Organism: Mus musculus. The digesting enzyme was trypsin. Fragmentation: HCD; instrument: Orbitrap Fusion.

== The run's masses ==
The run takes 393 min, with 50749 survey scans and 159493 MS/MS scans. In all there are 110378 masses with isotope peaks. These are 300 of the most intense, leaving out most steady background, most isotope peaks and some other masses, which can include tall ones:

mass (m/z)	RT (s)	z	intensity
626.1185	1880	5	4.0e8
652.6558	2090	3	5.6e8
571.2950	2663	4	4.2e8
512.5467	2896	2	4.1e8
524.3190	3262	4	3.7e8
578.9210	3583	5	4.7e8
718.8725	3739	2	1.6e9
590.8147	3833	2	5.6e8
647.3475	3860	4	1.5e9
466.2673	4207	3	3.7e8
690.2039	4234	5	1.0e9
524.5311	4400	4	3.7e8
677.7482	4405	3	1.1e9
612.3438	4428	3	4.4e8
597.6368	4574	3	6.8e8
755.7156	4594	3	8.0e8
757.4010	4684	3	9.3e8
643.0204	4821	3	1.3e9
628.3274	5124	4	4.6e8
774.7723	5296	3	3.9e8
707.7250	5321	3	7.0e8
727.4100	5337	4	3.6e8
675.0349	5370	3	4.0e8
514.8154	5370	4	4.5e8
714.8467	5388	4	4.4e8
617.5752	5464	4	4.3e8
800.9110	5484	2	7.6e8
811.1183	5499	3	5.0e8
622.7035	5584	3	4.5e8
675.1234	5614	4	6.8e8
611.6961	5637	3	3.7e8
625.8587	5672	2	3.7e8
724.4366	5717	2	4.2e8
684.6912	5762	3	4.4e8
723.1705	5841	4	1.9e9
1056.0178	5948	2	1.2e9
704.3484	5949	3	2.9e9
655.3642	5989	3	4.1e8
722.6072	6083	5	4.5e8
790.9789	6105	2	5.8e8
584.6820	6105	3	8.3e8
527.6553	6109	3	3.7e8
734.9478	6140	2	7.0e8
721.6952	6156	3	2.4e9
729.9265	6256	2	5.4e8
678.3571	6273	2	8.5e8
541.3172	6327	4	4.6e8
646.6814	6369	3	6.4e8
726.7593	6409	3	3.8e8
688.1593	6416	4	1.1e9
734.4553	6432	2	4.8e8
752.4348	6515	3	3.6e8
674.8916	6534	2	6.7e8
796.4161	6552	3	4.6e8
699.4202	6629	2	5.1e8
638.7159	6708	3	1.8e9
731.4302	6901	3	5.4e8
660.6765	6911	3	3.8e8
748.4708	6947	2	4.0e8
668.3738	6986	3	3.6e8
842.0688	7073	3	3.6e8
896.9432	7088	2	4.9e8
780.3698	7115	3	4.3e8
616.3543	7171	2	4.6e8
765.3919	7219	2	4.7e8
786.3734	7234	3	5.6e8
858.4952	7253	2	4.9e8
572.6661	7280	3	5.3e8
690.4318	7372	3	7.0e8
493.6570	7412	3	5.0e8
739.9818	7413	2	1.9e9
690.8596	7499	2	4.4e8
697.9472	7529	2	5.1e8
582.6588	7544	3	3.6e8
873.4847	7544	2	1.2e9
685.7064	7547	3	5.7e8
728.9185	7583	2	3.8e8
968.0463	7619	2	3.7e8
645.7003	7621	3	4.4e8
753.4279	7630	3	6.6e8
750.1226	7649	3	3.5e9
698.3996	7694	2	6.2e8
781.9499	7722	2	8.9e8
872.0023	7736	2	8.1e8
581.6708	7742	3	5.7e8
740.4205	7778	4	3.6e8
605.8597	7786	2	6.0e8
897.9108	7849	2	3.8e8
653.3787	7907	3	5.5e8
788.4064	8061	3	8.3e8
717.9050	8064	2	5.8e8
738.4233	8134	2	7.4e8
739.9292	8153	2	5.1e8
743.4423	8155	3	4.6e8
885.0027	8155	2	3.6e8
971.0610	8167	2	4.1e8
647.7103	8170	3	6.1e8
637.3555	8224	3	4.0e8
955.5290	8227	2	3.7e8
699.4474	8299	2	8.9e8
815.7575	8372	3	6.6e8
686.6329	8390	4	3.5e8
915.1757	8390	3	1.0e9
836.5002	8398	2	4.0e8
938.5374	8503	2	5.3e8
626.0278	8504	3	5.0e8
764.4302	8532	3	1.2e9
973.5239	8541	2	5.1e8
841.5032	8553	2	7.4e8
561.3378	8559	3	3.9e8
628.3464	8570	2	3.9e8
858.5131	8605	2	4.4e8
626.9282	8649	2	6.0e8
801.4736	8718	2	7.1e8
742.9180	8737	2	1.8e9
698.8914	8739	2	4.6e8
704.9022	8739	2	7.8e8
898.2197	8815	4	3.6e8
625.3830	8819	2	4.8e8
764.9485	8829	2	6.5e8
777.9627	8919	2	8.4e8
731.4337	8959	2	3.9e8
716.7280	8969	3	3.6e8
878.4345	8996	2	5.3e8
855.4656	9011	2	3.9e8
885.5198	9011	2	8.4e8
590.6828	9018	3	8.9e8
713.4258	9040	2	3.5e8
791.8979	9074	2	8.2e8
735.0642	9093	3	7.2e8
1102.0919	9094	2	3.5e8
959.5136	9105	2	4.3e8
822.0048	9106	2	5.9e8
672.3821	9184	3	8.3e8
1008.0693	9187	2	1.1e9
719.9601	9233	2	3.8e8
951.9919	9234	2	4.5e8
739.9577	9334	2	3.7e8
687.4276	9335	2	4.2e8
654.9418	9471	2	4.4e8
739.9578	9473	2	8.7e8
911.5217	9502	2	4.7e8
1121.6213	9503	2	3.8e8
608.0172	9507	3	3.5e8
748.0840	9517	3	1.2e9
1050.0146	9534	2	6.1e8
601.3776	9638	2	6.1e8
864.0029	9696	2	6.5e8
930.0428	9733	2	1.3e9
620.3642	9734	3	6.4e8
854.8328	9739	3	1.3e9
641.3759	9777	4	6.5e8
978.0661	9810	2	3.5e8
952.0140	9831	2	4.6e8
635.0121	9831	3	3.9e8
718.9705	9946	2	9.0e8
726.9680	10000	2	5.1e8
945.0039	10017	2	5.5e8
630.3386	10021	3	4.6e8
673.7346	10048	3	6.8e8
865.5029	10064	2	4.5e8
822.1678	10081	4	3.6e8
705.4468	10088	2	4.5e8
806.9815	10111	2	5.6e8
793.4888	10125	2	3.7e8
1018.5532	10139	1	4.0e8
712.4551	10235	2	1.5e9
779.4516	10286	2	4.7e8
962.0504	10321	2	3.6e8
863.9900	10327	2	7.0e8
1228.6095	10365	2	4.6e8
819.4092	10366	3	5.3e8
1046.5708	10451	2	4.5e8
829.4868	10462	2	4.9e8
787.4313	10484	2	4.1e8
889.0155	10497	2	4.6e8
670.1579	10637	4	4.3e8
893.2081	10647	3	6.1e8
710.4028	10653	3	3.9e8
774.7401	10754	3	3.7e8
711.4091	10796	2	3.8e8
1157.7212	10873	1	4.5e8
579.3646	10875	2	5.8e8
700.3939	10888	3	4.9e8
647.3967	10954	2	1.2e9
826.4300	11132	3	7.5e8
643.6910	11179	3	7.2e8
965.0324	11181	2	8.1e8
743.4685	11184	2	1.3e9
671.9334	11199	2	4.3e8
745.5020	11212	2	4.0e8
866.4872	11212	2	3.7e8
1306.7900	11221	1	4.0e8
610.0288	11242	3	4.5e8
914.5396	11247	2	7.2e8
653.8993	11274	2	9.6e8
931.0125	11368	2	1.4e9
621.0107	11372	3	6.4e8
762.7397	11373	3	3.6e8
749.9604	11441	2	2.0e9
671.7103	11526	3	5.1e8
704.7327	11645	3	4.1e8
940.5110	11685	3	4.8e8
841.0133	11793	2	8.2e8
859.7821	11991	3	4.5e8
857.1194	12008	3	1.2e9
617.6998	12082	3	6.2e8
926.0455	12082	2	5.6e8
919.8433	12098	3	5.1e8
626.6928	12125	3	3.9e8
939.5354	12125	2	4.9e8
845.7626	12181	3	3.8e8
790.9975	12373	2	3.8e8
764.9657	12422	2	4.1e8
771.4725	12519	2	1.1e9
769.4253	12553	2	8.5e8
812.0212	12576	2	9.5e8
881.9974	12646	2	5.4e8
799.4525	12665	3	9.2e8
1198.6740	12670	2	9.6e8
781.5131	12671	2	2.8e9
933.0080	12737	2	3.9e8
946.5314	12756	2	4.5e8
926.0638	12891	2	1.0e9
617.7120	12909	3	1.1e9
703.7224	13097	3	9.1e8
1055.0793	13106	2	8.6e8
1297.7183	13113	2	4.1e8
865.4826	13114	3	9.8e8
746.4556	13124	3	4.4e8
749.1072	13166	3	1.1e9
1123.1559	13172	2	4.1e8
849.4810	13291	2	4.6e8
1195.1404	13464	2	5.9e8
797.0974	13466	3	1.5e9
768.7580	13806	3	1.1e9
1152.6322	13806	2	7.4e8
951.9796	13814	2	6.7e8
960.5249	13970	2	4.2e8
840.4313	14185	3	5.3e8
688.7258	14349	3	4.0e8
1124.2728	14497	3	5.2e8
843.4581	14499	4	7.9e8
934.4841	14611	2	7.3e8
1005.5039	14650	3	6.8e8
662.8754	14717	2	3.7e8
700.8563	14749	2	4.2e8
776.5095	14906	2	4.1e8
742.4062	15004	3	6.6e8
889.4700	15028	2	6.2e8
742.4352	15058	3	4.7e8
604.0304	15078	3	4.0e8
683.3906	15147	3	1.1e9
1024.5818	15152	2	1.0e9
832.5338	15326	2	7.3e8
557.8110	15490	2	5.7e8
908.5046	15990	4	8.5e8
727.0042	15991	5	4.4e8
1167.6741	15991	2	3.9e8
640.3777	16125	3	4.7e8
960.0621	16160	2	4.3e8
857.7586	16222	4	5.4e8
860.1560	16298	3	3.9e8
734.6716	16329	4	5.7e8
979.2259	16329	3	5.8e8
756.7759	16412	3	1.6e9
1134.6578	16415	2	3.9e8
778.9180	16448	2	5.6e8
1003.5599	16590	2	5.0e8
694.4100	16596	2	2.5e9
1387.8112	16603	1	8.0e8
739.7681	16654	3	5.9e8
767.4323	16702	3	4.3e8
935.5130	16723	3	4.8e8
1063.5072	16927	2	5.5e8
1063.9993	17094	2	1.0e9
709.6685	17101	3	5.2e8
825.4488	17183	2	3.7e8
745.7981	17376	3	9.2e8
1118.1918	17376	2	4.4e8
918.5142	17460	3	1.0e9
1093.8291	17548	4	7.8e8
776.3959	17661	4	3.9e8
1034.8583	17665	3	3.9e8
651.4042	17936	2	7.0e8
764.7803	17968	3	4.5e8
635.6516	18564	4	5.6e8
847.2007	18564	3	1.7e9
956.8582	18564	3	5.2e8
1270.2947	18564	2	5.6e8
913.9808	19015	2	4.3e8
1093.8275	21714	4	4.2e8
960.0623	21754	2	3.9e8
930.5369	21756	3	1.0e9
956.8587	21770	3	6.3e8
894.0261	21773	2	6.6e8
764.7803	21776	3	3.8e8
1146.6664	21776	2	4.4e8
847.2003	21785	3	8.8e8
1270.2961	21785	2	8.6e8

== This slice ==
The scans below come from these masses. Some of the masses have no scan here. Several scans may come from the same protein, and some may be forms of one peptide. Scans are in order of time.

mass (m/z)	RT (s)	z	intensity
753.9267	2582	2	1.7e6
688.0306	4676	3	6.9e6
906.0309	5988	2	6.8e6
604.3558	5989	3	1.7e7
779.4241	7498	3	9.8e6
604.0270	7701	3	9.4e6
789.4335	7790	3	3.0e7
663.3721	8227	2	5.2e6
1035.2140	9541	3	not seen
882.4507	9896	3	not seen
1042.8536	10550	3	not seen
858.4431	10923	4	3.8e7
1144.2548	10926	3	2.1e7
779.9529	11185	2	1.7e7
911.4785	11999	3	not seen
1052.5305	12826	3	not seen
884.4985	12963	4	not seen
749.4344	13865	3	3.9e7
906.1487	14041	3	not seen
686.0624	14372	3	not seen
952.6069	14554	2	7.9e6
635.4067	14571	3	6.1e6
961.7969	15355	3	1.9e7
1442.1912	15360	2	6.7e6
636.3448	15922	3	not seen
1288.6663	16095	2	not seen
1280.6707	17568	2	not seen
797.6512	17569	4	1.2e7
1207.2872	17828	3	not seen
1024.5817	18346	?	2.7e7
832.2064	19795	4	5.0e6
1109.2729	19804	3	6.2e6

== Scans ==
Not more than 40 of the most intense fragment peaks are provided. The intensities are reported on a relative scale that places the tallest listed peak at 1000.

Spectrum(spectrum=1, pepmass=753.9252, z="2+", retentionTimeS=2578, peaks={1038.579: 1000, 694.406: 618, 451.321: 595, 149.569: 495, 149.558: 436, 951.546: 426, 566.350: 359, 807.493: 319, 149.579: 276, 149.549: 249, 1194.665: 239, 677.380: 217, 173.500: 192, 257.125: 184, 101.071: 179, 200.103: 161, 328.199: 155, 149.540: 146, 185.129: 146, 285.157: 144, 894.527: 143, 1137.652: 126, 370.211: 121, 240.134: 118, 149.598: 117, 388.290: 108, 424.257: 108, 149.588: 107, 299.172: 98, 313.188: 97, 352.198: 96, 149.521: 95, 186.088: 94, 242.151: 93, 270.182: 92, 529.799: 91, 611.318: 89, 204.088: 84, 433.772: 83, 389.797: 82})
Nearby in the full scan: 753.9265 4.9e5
Likeliest peptide: IAQGVSGSIQDK[+304.2071]
Posterior probability: 99%
Ions assigned: 101.071 (imm. Q) | 185.129 (b2) | 186.088 (internal QG) | 200.103 (internal AQ) | 242.151 (internal IQ) | 257.125 (internal AQG) | 285.157 (internal QGV) | 313.188 (b3) | 352.198 (b4-H2O) | 370.211 (b4) | 451.321 (y1) | 566.350 (y2) | 677.380 (y3-NH3) | 694.406 (y3) | 807.493 (y4) | 894.527 (y5) | 951.546 (y6) | 1038.579 (y7) | 1137.652 (y8) | 1194.665 (y9)

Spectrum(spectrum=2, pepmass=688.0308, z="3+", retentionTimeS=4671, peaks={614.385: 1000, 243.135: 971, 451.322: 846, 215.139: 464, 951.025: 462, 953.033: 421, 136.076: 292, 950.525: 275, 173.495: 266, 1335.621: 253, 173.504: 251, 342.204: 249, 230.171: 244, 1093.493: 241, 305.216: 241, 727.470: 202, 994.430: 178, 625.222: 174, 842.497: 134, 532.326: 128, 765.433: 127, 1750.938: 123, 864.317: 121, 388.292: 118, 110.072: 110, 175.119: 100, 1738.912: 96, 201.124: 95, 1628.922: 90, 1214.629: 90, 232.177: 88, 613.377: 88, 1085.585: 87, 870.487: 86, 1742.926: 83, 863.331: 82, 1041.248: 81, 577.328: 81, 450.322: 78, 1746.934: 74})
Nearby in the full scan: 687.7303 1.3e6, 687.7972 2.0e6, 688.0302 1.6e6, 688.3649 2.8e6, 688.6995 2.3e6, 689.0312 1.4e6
Likeliest peptide: IEVLQQHENEDIYK[+304.2071]
Posterior probability: 99%
Ions assigned: 110.072 (imm. H) | 136.076 (imm. Y) | 215.139 (a2) | 243.135 (b2) | 305.216 (tag ion) | 342.204 (b3) | 451.322 (y1) | 614.385 (y2) | 727.470 (y3) | 842.497 (y4) | 1085.585 (y6) | 1214.629 (y7) | 1335.621 (b11)

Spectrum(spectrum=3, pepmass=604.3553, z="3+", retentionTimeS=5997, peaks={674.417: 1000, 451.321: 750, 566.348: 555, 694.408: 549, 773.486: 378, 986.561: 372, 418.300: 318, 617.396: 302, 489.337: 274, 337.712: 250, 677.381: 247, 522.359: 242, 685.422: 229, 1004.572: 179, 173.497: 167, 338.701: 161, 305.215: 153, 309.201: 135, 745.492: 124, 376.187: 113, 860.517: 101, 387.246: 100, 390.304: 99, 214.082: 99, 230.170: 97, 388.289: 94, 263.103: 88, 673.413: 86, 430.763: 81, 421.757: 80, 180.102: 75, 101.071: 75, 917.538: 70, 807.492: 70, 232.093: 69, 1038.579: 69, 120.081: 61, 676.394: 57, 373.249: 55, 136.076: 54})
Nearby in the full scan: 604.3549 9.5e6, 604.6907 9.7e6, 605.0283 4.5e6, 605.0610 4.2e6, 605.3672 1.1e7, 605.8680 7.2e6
Relative to scan 1, this peptide measures about 304.21 Da heavier. The peaks in common include that scan's y1, y2, y3, y4 and y7. Shifted by that mass: that scan's b2 to 489.337, b3 to 617.396, b4 to 674.417.
Likeliest peptide: [+304.2071]-IAQGVSGSIQDK[+304.2071]
Posterior probability: 99%
Ions assigned: 101.071 (imm. Q) | 214.082 (internal SGS-H2O) | 232.093 (internal SGS) | 305.215 (tag ion) | 338.701 (y3-H2O++) | 390.304 (a1) | 418.300 (b1) | 451.321 (y1) | 489.337 (b2) | 566.348 (y2) | 617.396 (b3) | 674.417 (b4) | 676.394 (y3-H2O) | 677.381 (y3-NH3) | 694.408 (y3) | 745.492 (a5) | 773.486 (b5) | 807.492 (y4) | 860.517 (b6) | 917.538 (b7) | 986.561 (b8-H2O) | 1004.572 (b8) | 1038.579 (y7)

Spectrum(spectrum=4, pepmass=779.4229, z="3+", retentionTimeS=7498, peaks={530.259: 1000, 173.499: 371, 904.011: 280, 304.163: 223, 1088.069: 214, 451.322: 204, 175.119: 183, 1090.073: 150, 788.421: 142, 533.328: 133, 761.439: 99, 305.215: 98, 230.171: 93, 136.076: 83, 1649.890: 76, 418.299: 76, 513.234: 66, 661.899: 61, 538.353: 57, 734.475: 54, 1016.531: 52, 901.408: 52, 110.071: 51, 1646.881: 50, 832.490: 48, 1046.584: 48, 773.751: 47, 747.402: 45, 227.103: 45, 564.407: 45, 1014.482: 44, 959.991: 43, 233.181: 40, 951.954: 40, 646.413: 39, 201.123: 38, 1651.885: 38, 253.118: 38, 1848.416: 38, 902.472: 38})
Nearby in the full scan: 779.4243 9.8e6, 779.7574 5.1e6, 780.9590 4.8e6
Likeliest peptide: [+304.2071]-IDLDK[+304.2071]ELQQDPEER
Posterior probability: 99%
Ions assigned: 175.119 (y1) | 227.103 (internal PE) | 304.163 (y2) | 305.215 (tag ion) | 418.299 (b1) | 513.234 (y4-NH3) | 530.259 (y4) | 533.328 (b2) | 646.413 (b3) | 661.899 (b6++) | 761.439 (b4) | 773.751 (precursor-NH3+++) | 788.421 (y10++) | 901.408 (y7) | 902.472 (y12++) | 904.011 (b10++) | 959.991 (y13++) | 1014.482 (y8)

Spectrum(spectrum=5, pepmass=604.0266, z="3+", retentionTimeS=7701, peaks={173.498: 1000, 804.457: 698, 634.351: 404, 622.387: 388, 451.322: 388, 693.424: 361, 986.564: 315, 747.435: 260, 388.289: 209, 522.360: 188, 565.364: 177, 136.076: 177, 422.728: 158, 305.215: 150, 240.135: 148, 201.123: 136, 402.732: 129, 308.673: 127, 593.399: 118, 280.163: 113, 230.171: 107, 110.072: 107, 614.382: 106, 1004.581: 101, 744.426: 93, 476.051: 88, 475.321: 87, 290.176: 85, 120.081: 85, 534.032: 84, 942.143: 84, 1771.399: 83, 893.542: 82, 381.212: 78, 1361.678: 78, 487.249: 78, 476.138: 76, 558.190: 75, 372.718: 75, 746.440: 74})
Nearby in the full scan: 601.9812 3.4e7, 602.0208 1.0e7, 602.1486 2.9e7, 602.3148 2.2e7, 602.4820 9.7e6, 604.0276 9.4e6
Likeliest peptide: [+304.2071]-GQSGLGLSLAGNK[+304.2071]
Posterior probability: 99%
Ions assigned: 201.123 (internal LS) | 305.215 (tag ion) | 451.322 (y1) | 565.364 (y2) | 622.387 (y3) | 634.351 (b4) | 693.424 (y4) | 747.435 (b5) | 804.457 (b6) | 893.542 (y6) | 986.564 (b8-H2O) | 1004.581 (b8)

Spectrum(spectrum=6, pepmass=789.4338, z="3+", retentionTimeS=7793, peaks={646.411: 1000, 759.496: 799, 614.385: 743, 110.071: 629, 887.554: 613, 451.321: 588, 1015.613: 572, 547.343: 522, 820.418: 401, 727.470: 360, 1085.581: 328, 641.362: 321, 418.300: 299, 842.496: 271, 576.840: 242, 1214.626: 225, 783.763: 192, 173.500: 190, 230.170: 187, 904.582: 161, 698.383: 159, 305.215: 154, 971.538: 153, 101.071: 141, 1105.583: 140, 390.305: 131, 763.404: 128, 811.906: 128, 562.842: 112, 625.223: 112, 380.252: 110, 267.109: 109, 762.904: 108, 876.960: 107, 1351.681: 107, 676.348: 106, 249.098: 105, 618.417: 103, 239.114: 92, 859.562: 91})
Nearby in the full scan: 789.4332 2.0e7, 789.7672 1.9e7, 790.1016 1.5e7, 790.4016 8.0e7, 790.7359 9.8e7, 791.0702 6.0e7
Against scan 2, this peptide measures about 304.21 Da heavier. Shared peaks include scan 2's y1, y2, y3, y4, y6 and y7. Moved by the same mass: scan 2's b2 to 547.343, b3 to 646.411.
Likeliest peptide: [+304.2071]-IEVLQQHENEDIYK[+304.2071]
Posterior probability: 99%
Ions assigned: 101.071 (imm. Q) | 110.071 (imm. H) | 239.114 (internal HE-CO) | 249.098 (internal HE-H2O) | 267.109 (internal HE) | 305.215 (tag ion) | 390.305 (a1) | 418.300 (b1) | 451.321 (y1) | 547.343 (b2) | 576.840 (b7++) | 614.385 (y2) | 618.417 (a3) | 641.362 (b8++) | 646.411 (b3) | 676.348 (y8++) | 698.383 (b9++) | 727.470 (y3) | 759.496 (b4) | 762.904 (b10++) | 763.404 (b10++ iso1) | 783.763 (precursor-NH3+++) | 811.906 (b11-NH3++) | 820.418 (b11++) | 842.496 (y4) | 859.562 (a5) | 876.960 (b12++) | 887.554 (b5) | 971.538 (y5) | 1015.613 (b6) | 1085.581 (y6) | 1214.626 (y7) | 1351.681 (y8)

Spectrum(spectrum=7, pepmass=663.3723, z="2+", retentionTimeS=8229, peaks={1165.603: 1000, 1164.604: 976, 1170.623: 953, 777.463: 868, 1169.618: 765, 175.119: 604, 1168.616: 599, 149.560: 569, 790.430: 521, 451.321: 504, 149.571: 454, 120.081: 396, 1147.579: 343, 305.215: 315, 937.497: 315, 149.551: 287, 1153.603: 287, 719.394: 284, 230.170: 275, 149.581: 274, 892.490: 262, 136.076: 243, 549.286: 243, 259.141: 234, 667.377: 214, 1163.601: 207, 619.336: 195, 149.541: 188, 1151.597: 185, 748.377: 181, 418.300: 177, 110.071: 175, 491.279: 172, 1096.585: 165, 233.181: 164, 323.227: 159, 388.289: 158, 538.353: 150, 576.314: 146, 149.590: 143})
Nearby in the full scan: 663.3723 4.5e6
Likeliest peptide: [+304.2071]-EDVAAFITR
Posterior probability: 99%
Ions assigned: 120.081 (imm. F) | 175.119 (y1) | 259.141 (y2-NH3) | 305.215 (tag ion) | 549.286 (b2) | 719.394 (b4) | 777.463 (y7) | 790.430 (b5) | 892.490 (y8) | 937.497 (b6)

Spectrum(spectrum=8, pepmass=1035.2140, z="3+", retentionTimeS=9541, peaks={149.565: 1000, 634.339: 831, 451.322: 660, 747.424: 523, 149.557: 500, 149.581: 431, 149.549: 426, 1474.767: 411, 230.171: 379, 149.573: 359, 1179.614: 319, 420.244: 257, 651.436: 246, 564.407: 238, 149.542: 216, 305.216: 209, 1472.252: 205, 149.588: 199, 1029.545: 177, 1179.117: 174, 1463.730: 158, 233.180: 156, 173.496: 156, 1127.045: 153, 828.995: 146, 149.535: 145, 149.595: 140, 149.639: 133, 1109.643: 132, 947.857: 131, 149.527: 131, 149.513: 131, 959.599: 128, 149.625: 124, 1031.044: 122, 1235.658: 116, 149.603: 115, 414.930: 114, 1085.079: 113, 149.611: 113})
Likeliest peptide: [+304.2071]-DVDLPAENC[+57.0215]EK[+304.2071]DEESLSLK[+304.2071]
Posterior probability: 99%
Ions assigned: 305.216 (tag ion) | 420.244 (b1) | 451.322 (y1) | 564.407 (y2) | 634.339 (b3) | 651.436 (y3) | 747.424 (b4) | 828.995 (y9++) | 1029.545 (precursor-NH3+++) | 1109.643 (y7) | 1127.045 (b14++) | 1179.117 (y15++) | 1179.614 (y15++ iso1) | 1235.658 (y16++)

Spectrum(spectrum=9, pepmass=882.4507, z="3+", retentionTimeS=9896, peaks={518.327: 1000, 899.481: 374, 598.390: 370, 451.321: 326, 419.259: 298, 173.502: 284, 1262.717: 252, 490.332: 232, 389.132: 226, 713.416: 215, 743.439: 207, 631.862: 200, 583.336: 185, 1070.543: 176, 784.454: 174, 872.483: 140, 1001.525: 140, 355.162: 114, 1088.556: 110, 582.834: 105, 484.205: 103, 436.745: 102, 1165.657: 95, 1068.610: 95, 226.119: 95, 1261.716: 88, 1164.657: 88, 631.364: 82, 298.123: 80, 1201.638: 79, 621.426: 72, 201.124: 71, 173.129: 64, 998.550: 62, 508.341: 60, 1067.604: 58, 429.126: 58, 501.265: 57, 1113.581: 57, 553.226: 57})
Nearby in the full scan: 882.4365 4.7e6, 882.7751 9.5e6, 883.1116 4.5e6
Likeliest peptide: [+304.2071]-NVPQEESLEDSDVDADFK[+304.2071]
Posterior probability: 90%
Ions assigned: 173.129 (internal SL-CO) | 201.124 (internal SL) | 226.119 (internal PQ) | 355.162 (internal PQE) | 419.259 (b1) | 451.321 (y1) | 484.205 (internal PQEE) | 490.332 (a2) | 518.327 (b2) | 598.390 (y2) | 713.416 (y3) | 743.439 (b4) | 784.454 (y4) | 872.483 (b5) | 899.481 (y5) | 998.550 (y6) | 1001.525 (b6) | 1070.543 (b7-H2O) | 1088.556 (b7) | 1113.581 (y7) | 1201.638 (b8)

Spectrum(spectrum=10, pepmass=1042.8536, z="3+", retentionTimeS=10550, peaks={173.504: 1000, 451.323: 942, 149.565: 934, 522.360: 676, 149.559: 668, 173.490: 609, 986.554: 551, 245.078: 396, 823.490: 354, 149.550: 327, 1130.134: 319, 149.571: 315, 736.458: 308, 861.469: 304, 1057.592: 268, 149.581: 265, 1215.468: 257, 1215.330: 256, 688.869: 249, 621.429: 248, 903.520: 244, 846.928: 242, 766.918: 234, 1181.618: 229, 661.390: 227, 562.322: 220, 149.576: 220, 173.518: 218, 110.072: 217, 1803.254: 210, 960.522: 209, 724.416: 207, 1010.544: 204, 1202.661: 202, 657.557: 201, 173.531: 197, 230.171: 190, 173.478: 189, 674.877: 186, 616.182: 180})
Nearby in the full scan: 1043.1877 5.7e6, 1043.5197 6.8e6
Likeliest peptide: DEFTNTC[+57.0215]PSDK[+304.2071]EVEIAYSDVAK[+304.2071]
Posterior probability: 90%
Ions assigned: 245.078 (b2) | 451.323 (y1) | 522.360 (y2) | 621.429 (y3) | 736.458 (y4) | 823.490 (y5) | 861.469 (internal PSDK[+304.2071]E) | 986.554 (y6) | 1057.592 (y7) | 1130.134 (y15++)

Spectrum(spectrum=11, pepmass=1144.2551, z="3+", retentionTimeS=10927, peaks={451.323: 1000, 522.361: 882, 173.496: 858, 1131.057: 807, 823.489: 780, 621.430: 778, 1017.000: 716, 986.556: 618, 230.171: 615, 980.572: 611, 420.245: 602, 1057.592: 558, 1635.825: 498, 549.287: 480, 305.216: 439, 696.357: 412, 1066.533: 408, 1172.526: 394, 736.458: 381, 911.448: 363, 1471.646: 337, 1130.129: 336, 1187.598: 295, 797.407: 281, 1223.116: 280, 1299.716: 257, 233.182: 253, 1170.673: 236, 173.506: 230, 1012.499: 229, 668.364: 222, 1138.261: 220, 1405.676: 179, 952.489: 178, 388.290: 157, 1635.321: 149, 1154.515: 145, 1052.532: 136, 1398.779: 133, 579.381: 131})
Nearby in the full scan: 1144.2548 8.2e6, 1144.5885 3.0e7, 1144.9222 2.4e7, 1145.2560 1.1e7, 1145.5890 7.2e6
Relative to scan 10, the neutral mass is about 304.20 Da heavier. Shared peaks include scan 10's y1, y2, y3, y4, y5, y6, y7 and y15++. Moved by the same mass: that scan's b2 to 549.287.
Likeliest peptide: [+304.2071]-DEFTNTC[+57.0215]PSDK[+304.2071]EVEIAYSDVAK[+304.2071]
Posterior probability: 99%
Ions assigned: 305.216 (tag ion) | 420.245 (b1) | 451.323 (y1) | 522.361 (y2) | 549.287 (b2) | 621.430 (y3) | 668.364 (a3) | 696.357 (b3) | 736.458 (y4) | 797.407 (b4) | 823.489 (y5) | 911.448 (b5) | 980.572 (y12++) | 986.556 (y6) | 1012.499 (b6) | 1017.000 (b12++) | 1057.592 (y7) | 1066.533 (b13++) | 1130.129 (y15++) | 1131.057 (b14++) | 1138.261 (precursor-H2O+++) | 1154.515 (b7-H2O) | 1170.673 (y8) | 1172.526 (b7) | 1187.598 (b15++) | 1223.116 (b16++) | 1299.716 (y9) | 1398.779 (y10) | 1405.676 (b19++) | 1471.646 (b10)

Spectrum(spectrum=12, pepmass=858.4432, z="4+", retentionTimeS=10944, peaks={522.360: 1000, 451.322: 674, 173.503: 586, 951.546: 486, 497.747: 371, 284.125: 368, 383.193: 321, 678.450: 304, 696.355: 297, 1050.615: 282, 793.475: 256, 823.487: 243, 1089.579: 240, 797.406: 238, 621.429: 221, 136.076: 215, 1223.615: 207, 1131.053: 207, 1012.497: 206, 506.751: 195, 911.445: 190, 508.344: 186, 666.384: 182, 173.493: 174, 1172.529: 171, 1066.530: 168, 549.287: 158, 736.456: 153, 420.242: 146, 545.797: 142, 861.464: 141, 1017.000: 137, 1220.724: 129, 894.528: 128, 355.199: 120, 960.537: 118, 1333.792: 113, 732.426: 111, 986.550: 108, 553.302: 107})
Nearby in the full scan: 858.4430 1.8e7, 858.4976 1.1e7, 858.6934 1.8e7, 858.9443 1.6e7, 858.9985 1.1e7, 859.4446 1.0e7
Same neutral mass as scan 11, in a different charge state and at about the same time. Recurring here: scan 11's b13++, b14++, y1, y2, y3, y4, y5 and y6.
Likeliest peptide: [+304.2071]-DEFTNTC[+57.0215]PSDK[+304.2071]EVEIAYSDVAK[+304.2071]
Posterior probability: 99%
Ions assigned: 136.076 (imm. Y) | 420.242 (b1) | 451.322 (y1) | 522.360 (y2) | 549.287 (b2) | 621.429 (y3) | 696.355 (b3) | 732.426 (internal PSDK[+304.2071]) | 736.456 (y4) | 797.406 (b4) | 823.487 (y5) | 861.464 (internal PSDK[+304.2071]E) | 911.445 (b5) | 960.537 (internal PSDK[+304.2071]EV) | 986.550 (y6) | 1012.497 (b6) | 1017.000 (b12++) | 1066.530 (b13++) | 1131.053 (b14++) | 1172.529 (b7)

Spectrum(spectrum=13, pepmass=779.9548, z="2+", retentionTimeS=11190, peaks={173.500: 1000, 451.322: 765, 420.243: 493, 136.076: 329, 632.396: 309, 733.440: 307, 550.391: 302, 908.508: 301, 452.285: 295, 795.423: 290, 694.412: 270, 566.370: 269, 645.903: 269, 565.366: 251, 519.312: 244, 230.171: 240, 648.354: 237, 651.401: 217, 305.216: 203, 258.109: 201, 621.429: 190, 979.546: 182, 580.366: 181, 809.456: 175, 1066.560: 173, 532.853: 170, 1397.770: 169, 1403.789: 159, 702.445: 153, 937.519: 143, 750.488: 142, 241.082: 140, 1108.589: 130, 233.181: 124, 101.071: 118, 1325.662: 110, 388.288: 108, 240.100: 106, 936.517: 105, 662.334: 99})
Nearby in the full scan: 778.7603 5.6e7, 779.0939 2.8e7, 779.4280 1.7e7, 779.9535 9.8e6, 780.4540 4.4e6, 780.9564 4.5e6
Likeliest peptide: [+304.2071]-DIDFLAEK[+304.2071]
Posterior probability: 99%
Ions assigned: 305.216 (tag ion) | 420.243 (b1) | 451.322 (y1) | 580.366 (y2) | 648.354 (b3) | 651.401 (y3) | 795.423 (b4) | 908.508 (b5) | 979.546 (b6) | 1108.589 (b7)
Further peaks fit a co-eluting peptide: [+304.2071]-FLENQEQEYVQAVK[+304.2071], 3+, precursor 778.43. Ions: 550.391 (y2) | 565.366 (b2) | 621.429 (y3) | 694.412 (b3) | 936.517 (b5) | 1397.770 (y9)

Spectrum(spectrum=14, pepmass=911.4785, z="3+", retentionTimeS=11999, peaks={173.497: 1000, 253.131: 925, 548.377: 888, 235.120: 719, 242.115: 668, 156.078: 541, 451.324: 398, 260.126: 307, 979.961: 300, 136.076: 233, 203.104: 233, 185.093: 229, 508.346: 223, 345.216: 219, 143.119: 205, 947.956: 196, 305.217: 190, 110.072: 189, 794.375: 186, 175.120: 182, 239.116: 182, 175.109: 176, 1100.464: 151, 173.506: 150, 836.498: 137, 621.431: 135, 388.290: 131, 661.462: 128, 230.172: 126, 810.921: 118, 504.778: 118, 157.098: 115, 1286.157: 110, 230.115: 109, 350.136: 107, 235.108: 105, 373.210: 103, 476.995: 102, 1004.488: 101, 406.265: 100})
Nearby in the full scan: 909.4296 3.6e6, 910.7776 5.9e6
Likeliest peptide: [+304.2071]-RFLDGDEM[+15.9949]TLADC[+57.0215]NLLPK[+304.2071]
Posterior probability: 90%
Ions assigned: 305.217 (tag ion) | 451.324 (y1) | 504.778 (b6++) | 548.377 (y2) | 661.462 (y3) | 836.498 (b4) | 979.961 (b14++)

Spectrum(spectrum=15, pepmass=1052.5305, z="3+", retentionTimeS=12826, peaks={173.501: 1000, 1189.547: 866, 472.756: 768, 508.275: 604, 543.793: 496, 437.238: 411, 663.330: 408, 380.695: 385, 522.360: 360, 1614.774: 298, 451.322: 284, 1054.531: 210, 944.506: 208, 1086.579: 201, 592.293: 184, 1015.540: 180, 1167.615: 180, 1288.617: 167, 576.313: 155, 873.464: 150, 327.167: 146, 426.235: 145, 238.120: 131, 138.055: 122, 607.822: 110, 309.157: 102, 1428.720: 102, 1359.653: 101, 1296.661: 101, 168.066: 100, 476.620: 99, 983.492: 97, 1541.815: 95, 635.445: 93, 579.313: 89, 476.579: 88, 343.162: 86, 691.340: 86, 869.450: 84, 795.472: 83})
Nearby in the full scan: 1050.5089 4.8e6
Likeliest peptide: [+304.2071]-DGDAPLAAAAGVDLPGTAVPSGQEDATTAGR
Posterior probability: 90%
Ions assigned: 327.167 (internal PGTA) | 343.162 (internal AGVD) | 426.235 (internal PGTAV) | 576.313 (y6) | 592.293 (b3) | 663.330 (b4) | 691.340 (y7) | 873.464 (b6) | 944.506 (b7) | 1015.540 (b8) | 1086.579 (b9) | 1189.547 (y12) | 1288.617 (y13) | 1359.653 (y14) | 1428.720 (b13) | 1541.815 (b14) | 1614.774 (y17)

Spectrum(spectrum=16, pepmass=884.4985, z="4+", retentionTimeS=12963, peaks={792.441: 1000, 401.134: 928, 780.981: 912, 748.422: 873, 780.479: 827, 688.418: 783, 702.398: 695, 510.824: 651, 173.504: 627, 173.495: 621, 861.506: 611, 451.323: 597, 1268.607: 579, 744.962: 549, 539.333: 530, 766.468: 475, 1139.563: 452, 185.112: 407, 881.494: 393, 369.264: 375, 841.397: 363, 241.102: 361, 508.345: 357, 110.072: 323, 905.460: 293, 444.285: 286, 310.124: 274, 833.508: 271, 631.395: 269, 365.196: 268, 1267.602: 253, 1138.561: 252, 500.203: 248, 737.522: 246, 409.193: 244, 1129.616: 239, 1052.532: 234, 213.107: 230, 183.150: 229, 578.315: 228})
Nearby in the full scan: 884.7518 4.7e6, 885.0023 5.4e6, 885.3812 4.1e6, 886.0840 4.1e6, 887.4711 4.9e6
Likeliest peptide: [+304.2071]-K[+304.2071]PADLQNLAPGTHPPFITFN[+0.9840]SEVK[+304.2071]
Posterior probability: 90%
Ions assigned: 110.072 (imm. H) | 369.264 (b1++) | 451.323 (y1) | 510.824 (b4++) | 631.395 (b6++) | 688.418 (b7++) | 737.522 (b1) | 744.962 (b8++) | 766.468 (y4) | 780.479 (b9++) | 780.981 (b9++ iso1) | 792.441 (y11++) | 881.494 (y5) | 1129.616 (y7)

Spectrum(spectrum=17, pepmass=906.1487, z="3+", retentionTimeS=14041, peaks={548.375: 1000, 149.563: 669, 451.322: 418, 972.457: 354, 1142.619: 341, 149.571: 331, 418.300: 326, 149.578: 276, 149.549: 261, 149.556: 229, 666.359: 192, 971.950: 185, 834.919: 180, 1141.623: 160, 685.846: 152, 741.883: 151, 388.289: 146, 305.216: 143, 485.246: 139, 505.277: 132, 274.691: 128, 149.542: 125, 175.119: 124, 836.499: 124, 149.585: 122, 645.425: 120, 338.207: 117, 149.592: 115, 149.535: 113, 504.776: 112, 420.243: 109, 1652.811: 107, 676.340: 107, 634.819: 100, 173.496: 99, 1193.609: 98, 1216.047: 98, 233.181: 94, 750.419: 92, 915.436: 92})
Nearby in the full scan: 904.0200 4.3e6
Against scan 14, this peptide measures about 15.99 Da lighter. Recurring here: scan 14's b4, b6++, y1 and y2. Shifted by that mass, divided by the ion's charge: that scan's b14++ to 971.950.
Likeliest peptide: [+304.2071]-RFLDGDEMTLADC[+57.0215]NLLPK[+304.2071]
Posterior probability: 90%
Ions assigned: 274.691 (y2++) | 305.216 (tag ion) | 451.322 (y1) | 504.776 (b6++) | 505.277 (b6++ iso1) | 548.375 (y2) | 634.819 (b8++) | 676.340 (b9-H2O++) | 741.883 (b10++) | 834.919 (b12++) | 836.499 (b4) | 971.950 (b14++) | 972.457 (b14++ iso1)

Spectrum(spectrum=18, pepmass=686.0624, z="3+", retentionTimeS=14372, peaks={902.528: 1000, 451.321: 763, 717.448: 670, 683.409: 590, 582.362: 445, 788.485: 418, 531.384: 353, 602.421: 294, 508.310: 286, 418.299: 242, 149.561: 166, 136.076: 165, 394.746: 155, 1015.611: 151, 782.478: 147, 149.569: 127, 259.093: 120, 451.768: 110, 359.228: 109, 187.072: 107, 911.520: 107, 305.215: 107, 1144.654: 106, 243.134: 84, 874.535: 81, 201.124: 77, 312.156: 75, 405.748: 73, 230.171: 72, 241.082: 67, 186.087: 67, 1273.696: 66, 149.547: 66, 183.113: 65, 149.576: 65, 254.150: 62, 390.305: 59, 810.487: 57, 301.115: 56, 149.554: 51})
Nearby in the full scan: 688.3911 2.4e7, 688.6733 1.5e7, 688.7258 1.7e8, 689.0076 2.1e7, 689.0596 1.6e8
Likeliest peptide: unknown
A peptide near this m/z would explain some peaks: [+304.2071]-LLADANLEEVTMK[+304.2071], 3+, precursor 685.73. Ions: 451.321 (y1) | 531.384 (b2) | 582.362 (y2) | 602.421 (b3) | 683.409 (y3) | 717.448 (b4) | 782.478 (y4) | 788.485 (b5) | 902.528 (b6) | 911.520 (y5) | 1015.611 (b7) | 1144.654 (b8) | 1273.696 (b9)

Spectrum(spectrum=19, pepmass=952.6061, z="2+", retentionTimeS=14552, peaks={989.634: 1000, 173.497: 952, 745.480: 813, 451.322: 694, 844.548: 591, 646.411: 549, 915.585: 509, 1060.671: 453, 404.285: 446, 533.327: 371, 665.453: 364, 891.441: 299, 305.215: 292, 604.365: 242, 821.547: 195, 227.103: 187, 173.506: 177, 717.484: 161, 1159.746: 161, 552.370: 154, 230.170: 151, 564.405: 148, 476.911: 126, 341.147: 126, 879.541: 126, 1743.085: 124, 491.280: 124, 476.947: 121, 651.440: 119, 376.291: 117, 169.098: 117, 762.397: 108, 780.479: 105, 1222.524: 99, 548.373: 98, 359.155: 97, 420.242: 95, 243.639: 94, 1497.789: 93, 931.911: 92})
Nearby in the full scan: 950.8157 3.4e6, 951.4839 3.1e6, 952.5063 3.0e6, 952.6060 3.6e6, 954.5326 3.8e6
Likeliest peptide: [+304.2071]-VELVVAPAGVTLK[+304.2071]
Posterior probability: 99%
Ions assigned: 169.098 (internal AP) | 305.215 (tag ion) | 376.291 (a1) | 404.285 (b1) | 451.322 (y1) | 533.327 (b2) | 564.405 (y2) | 646.411 (b3) | 665.453 (y3) | 717.484 (a4) | 745.480 (b4) | 821.547 (y5) | 844.548 (b5) | 915.585 (b6) | 989.634 (y7) | 1060.671 (y8) | 1159.746 (y9)

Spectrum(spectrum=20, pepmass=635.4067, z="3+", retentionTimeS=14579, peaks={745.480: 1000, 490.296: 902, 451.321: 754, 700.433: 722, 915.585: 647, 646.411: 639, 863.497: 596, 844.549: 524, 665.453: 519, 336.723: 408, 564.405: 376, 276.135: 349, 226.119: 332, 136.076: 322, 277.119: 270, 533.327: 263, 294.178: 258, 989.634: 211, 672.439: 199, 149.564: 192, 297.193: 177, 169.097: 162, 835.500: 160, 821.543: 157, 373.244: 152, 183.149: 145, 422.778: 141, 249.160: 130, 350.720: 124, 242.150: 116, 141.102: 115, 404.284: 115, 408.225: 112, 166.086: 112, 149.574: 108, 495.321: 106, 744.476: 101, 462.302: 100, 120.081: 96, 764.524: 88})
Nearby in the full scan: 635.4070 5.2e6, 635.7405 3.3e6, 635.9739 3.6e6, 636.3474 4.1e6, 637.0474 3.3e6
Same neutral mass as scan 19, at another charge and at about the same time. Recurring here: that scan's b4, b5, b6, y1, y2, y3, y5 and y7.
Likeliest peptide: [+304.2071]-VELVVAPAGVTLK[+304.2071]
Posterior probability: 99%
Ions assigned: 141.102 (internal AP-CO) | 169.097 (internal AP) | 226.119 (internal PAG) | 404.284 (b1) | 451.321 (y1) | 495.321 (y7++) | 533.327 (b2) | 564.405 (y2) | 646.411 (b3) | 665.453 (y3) | 745.480 (b4) | 764.524 (y4) | 821.543 (y5) | 844.549 (b5) | 915.585 (b6) | 989.634 (y7)

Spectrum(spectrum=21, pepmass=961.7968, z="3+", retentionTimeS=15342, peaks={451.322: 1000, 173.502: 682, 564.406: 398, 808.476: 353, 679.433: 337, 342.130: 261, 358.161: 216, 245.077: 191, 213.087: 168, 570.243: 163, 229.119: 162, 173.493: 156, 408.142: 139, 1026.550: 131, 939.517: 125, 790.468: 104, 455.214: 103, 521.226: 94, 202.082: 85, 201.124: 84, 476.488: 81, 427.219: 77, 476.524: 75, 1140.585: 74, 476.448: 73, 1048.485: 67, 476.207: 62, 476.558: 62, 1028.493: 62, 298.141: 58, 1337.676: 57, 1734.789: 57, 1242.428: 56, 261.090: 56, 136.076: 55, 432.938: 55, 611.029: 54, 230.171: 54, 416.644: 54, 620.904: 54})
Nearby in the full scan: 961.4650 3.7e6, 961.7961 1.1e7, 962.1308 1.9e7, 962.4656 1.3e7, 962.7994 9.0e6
Likeliest peptide: LDEYLNSPLPDEIDENSMEDIK[+304.2071]
Posterior probability: 90%
Ions assigned: 136.076 (imm. Y) | 201.124 (a2) | 202.082 (internal NS) | 213.087 (internal PD) | 229.119 (b2) | 245.077 (internal DE) | 261.090 (internal ME) | 342.130 (internal PDE) | 358.161 (b3) | 408.142 (internal DEY) | 451.322 (y1) | 455.214 (internal LPDE) | 521.226 (b4) | 564.406 (y2) | 570.243 (internal PDEID) | 679.433 (y3) | 790.468 (y4-H2O) | 808.476 (y4) | 939.517 (y5) | 1026.550 (y6) | 1028.493 (b9-NH3) | 1140.585 (y7)

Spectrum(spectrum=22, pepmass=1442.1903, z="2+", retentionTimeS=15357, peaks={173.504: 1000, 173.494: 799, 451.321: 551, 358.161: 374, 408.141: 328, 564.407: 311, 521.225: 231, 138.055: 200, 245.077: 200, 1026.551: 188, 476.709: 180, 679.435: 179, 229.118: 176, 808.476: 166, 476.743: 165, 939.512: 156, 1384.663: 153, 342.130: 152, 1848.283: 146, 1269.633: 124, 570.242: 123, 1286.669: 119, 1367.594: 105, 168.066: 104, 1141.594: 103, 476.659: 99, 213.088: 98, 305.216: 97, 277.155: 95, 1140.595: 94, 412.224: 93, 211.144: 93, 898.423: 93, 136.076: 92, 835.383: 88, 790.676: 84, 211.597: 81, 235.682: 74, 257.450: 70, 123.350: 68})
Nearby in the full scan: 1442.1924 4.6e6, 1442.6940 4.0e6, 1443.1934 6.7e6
The same neutral mass as scan 21, in a different charge state and at about the same time. Recurring here: scan 21's b4, y1, y2, y3, y4, y5, y6 and y7.
Likeliest peptide: LDEYLNSPLPDEIDENSMEDIK[+304.2071]
Posterior probability: 99%
Ions assigned: 136.076 (imm. Y) | 229.118 (b2) | 305.216 (tag ion) | 342.130 (internal PDE) | 358.161 (b3) | 408.141 (internal DEY) | 451.321 (y1) | 521.225 (b4) | 564.407 (y2) | 570.242 (internal PDEID) | 679.435 (y3) | 808.476 (y4) | 835.383 (b7) | 939.512 (y5) | 1026.551 (y6) | 1140.595 (y7) | 1141.594 (y7 iso1) | 1269.633 (y8) | 1384.663 (y9)

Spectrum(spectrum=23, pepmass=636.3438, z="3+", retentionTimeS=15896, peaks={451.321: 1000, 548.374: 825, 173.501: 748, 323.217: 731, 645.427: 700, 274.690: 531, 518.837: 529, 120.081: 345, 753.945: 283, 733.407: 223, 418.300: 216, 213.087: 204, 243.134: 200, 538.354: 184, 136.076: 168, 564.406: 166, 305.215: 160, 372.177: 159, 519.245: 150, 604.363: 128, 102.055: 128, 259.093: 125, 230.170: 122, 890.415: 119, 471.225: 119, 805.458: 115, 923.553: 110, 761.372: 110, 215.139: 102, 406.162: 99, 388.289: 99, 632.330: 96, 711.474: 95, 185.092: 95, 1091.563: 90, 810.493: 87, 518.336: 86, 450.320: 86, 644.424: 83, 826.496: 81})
Likeliest peptide: IEEFLEEVLC[+57.0215]PPK[+304.2071]
Posterior probability: 99%
Ions assigned: 102.055 (imm. E) | 120.081 (imm. F) | 215.139 (a2) | 243.134 (b2) | 259.093 (internal EE) | 274.690 (y2++) | 305.215 (tag ion) | 323.217 (y3++) | 372.177 (b3) | 406.162 (internal EEF) | 451.321 (y1) | 519.245 (b4) | 548.374 (y2) | 632.330 (b5) | 645.427 (y3) | 761.372 (b6) | 805.458 (y4) | 890.415 (b7)

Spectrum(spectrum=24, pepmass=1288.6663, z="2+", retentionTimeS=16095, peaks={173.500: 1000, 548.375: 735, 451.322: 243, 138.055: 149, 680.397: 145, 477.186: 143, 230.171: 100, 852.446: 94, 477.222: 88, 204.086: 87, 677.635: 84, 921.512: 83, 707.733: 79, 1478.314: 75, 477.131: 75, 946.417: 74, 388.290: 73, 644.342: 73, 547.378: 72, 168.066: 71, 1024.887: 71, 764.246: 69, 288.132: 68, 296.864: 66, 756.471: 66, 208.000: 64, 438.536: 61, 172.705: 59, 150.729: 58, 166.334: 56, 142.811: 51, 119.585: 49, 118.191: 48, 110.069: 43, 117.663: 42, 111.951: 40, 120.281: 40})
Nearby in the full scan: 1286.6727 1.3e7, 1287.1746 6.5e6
Relative to scan 14, this peptide measures about 156.10 Da lighter. Recurring here: that scan's y1 and y2. Moved by the same mass: that scan's b4 to 680.397 (b3 here).
Likeliest peptide: [+304.2071]-FLDGDEM[+15.9949]TLADC[+57.0215]NLLPK[+304.2071]
Posterior probability: 90%
Ions assigned: 451.322 (y1) | 548.375 (y2) | 680.397 (b3) | 852.446 (b5)

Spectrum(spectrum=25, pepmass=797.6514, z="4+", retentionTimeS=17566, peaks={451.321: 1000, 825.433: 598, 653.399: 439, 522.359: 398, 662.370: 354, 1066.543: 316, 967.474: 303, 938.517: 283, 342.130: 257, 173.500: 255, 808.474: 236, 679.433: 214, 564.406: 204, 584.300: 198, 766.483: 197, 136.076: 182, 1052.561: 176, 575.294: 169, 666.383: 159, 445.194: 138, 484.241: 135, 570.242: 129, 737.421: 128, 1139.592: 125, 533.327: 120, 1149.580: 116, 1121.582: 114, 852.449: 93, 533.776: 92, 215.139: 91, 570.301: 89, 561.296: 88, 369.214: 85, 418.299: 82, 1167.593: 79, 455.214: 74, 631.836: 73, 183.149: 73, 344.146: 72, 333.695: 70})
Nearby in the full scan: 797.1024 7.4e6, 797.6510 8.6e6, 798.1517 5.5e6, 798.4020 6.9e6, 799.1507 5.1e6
Relative to scan 21, this peptide measures about 304.21 Da heavier. Recurring here: scan 21's y1, y2, y3 and y4. Shifted by that mass: that scan's b2 to 533.327, b3 to 662.370, b4 to 825.433.
Likeliest peptide: [+304.2071]-LDEYLNSPLPDEIDENSMEDIK[+304.2071]
Posterior probability: 99%
Ions assigned: 136.076 (imm. Y) | 342.130 (internal PDE) | 418.299 (b1) | 451.321 (y1) | 455.214 (internal LPDE) | 533.327 (b2) | 564.406 (y2) | 570.242 (internal PDEID) | 662.370 (b3) | 679.433 (y3) | 808.474 (y4) | 825.433 (b4) | 938.517 (b5) | 967.474 (y14-H2O++) | 1052.561 (b6) | 1121.582 (b7-H2O) | 1139.592 (b7)

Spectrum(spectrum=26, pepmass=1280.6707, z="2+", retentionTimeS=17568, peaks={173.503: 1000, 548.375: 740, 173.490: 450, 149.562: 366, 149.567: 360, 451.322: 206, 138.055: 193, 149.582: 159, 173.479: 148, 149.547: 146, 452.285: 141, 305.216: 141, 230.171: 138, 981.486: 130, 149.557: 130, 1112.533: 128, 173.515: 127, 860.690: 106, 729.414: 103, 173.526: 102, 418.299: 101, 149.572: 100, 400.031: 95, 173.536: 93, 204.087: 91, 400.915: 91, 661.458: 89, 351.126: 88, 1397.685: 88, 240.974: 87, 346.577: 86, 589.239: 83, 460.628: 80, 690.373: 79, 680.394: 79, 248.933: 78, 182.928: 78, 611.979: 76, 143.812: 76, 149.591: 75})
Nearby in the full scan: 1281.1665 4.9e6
Against scan 24, this peptide measures about 15.99 Da lighter. The peaks in common include scan 24's b3, y1 and y2.
Likeliest peptide: [+304.2071]-FLDGDEMTLADC[+57.0215]NLLPK[+304.2071]
Posterior probability: 99%
Ions assigned: 305.216 (tag ion) | 451.322 (y1) | 452.285 (b1) | 548.375 (y2) | 661.458 (y3) | 680.394 (b3) | 981.486 (b6) | 1112.533 (b7) | 1397.685 (b10)

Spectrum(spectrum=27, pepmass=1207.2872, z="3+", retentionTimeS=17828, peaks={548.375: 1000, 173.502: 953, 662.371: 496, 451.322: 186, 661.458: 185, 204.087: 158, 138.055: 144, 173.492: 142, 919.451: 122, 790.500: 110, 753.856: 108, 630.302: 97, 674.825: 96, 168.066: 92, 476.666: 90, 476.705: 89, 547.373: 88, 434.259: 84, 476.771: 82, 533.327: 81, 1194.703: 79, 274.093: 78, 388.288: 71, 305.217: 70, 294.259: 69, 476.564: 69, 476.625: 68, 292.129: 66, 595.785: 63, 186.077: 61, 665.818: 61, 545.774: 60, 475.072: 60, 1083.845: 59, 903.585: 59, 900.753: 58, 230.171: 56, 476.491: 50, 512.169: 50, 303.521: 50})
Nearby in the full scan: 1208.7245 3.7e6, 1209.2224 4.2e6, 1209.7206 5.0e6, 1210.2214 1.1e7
Likeliest peptide: [+304.2071]-EVEPC[+57.0215]STTSASAADLSSLTDVYQLELPK[+304.2071]
Posterior probability: 90%
Ions assigned: 292.129 (internal YQ) | 305.217 (tag ion) | 434.259 (b1) | 451.322 (y1) | 533.327 (b2) | 548.375 (y2) | 661.458 (y3) | 662.371 (b3) | 790.500 (y4) | 903.585 (y5) | 919.451 (b5) | 1194.703 (y7)

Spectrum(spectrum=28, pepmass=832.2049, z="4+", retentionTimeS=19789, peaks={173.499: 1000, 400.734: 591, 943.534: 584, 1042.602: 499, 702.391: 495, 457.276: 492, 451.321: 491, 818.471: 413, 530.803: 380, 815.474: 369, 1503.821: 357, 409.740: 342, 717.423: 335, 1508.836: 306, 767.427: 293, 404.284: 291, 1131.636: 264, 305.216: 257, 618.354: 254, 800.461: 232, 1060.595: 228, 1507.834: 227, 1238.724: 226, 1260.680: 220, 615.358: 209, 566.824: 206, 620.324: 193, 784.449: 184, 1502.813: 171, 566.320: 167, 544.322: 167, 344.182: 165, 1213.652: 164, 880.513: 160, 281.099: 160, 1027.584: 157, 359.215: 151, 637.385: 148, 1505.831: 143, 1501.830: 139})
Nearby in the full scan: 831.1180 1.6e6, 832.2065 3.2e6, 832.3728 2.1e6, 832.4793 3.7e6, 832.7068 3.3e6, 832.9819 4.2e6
Likeliest peptide: [+304.2071]-AQNVTLEAILQNATSDNPVVQLSAVQAAR
Posterior probability: 90%
Ions assigned: 305.216 (tag ion) | 344.182 (internal TLE) | 544.322 (y5) | 615.358 (y6) | 618.354 (b3) | 702.391 (y7) | 717.423 (b4) | 800.461 (b5-H2O) | 815.474 (y8) | 818.471 (b5) | 943.534 (y9) | 1042.602 (y10) | 1060.595 (b7) | 1131.636 (b8) | 1238.724 (y12)
Further peaks fit a co-eluting peptide: [+304.2071]-VSFELFADK[+304.2071], 2+, precursor 832.48. Ions: 451.321 (y1) | 637.385 (y3) | 767.427 (b4) | 784.449 (y4) | 880.513 (b5) | 1027.584 (b6) | 1213.652 (b8) | 1260.680 (y8)

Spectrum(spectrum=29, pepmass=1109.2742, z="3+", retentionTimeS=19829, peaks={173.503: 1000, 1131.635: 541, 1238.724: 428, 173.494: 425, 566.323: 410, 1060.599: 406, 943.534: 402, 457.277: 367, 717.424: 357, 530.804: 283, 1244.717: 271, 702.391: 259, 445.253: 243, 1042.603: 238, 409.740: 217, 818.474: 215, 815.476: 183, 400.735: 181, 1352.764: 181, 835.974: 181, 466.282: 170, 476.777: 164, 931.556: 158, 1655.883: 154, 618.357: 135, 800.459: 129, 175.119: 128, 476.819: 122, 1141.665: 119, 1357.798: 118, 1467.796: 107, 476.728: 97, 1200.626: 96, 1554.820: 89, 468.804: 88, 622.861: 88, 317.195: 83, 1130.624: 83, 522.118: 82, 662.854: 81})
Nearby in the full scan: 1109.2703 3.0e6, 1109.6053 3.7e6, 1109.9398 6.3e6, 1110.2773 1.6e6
Same neutral mass as scan 28, at another charge. Recurring here: that scan's b5, b7, b8, y7, y8, y9, y10 and y12.
Likeliest peptide: [+304.2071]-AQNVTLEAILQNATSDNPVVQLSAVQAAR
Posterior probability: 99%
Ions assigned: 175.119 (y1) | 317.195 (y3) | 445.253 (y4) | 618.357 (b3) | 702.391 (y7) | 717.424 (b4) | 800.459 (b5-H2O) | 815.476 (y8) | 818.474 (b5) | 931.556 (b6) | 943.534 (y9) | 1042.603 (y10) | 1060.599 (b7) | 1131.635 (b8) | 1141.665 (y11) | 1238.724 (y12) | 1244.717 (b9) | 1352.764 (y13) | 1357.798 (b10) | 1467.796 (y14) | 1554.820 (y15) | 1655.883 (y16)

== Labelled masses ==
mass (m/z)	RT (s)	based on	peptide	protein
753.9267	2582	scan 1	IAQGVSGSIQDK[+304.2071]	Impdh1
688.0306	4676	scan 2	IEVLQQHENEDIYK[+304.2071]	Kpna3
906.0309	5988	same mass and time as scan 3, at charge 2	[+304.2071]-IAQGVSGSIQDK[+304.2071]	Impdh1
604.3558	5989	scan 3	[+304.2071]-IAQGVSGSIQDK[+304.2071]	Impdh1
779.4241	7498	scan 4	[+304.2071]-IDLDK[+304.2071]ELQQDPEER	Ppp4r1
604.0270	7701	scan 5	[+304.2071]-GQSGLGLSLAGNK[+304.2071]	Mpdz
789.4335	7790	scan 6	[+304.2071]-IEVLQQHENEDIYK[+304.2071]	Kpna3
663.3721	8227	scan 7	[+304.2071]-EDVAAFITR	Gpt2
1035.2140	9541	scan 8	[+304.2071]-DVDLPAENC[+57.0215]EK[+304.2071]DEESLSLK[+304.2071]	Mpdz
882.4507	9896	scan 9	[+304.2071]-NVPQEESLEDSDVDADFK[+304.2071]	Kpna3
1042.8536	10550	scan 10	DEFTNTC[+57.0215]PSDK[+304.2071]EVEIAYSDVAK[+304.2071]	Clic4
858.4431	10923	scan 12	[+304.2071]-DEFTNTC[+57.0215]PSDK[+304.2071]EVEIAYSDVAK[+304.2071]	Clic4
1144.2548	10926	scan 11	[+304.2071]-DEFTNTC[+57.0215]PSDK[+304.2071]EVEIAYSDVAK[+304.2071]	Clic4
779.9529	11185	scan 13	[+304.2071]-DIDFLAEK[+304.2071]	Impdh1
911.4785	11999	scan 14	[+304.2071]-RFLDGDEM[+15.9949]TLADC[+57.0215]NLLPK[+304.2071]	Clic4
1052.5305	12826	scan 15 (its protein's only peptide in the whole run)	[+304.2071]-DGDAPLAAAAGVDLPGTAVPSGQEDATTAGR	Slc12a2 (rests on one peptide)
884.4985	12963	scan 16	[+304.2071]-K[+304.2071]PADLQNLAPGTHPPFITFN[+0.9840]SEVK[+304.2071]	Clic4
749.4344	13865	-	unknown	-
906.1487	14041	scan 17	[+304.2071]-RFLDGDEMTLADC[+57.0215]NLLPK[+304.2071]	Clic4
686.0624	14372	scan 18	unknown	-
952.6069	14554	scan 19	[+304.2071]-VELVVAPAGVTLK[+304.2071]	Impdh1
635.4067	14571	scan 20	[+304.2071]-VELVVAPAGVTLK[+304.2071]	Impdh1
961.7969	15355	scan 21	LDEYLNSPLPDEIDENSMEDIK[+304.2071]	Clic4
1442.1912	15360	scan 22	LDEYLNSPLPDEIDENSMEDIK[+304.2071]	Clic4
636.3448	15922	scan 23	IEEFLEEVLC[+57.0215]PPK[+304.2071]	Clic4
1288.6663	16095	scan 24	[+304.2071]-FLDGDEM[+15.9949]TLADC[+57.0215]NLLPK[+304.2071]	Clic4
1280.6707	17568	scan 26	[+304.2071]-FLDGDEMTLADC[+57.0215]NLLPK[+304.2071]	Clic4
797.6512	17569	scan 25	[+304.2071]-LDEYLNSPLPDEIDENSMEDIK[+304.2071]	Clic4
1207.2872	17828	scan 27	[+304.2071]-EVEPC[+57.0215]STTSASAADLSSLTDVYQLELPK[+304.2071]	Mpdz
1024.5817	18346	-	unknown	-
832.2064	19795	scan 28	[+304.2071]-AQNVTLEAILQNATSDNPVVQLSAVQAAR	Kpna3
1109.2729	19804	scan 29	[+304.2071]-AQNVTLEAILQNATSDNPVVQLSAVQAAR	Kpna3

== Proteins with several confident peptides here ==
- Scans 1, 3, 13, 19 and 20: 3 peptides of Inosine-5'-monophosphate dehydrogenase 1 (Impdh1, P50096). These scans cover residues 162-169, 183-195 and 439-450 of its 514 residues.
- Scans 2, 6, 9, 28 and 29: 3 peptides of Importin subunit alpha-4 (Kpna3, O35344). These scans cover residues 50-96 and 462-475 of its 521 residues.
- Scans 5, 8 and 27: 3 peptides of Multiple PDZ domain protein (Mpdz, Q8VBX6). These scans cover residues 480-498, 1344-1356 and 1449-1476 of its 2055 residues.
- Scans 10, 11, 12, 14, 16, 17, 21, 22, 23, 24, 25 and 26: 6 peptides of Chloride intracellular channel protein 4 (Clic4, Q9QYB1). These scans cover residues 62-85, 91-103, 151-172, 177-194 and 228-249 of its 253 residues.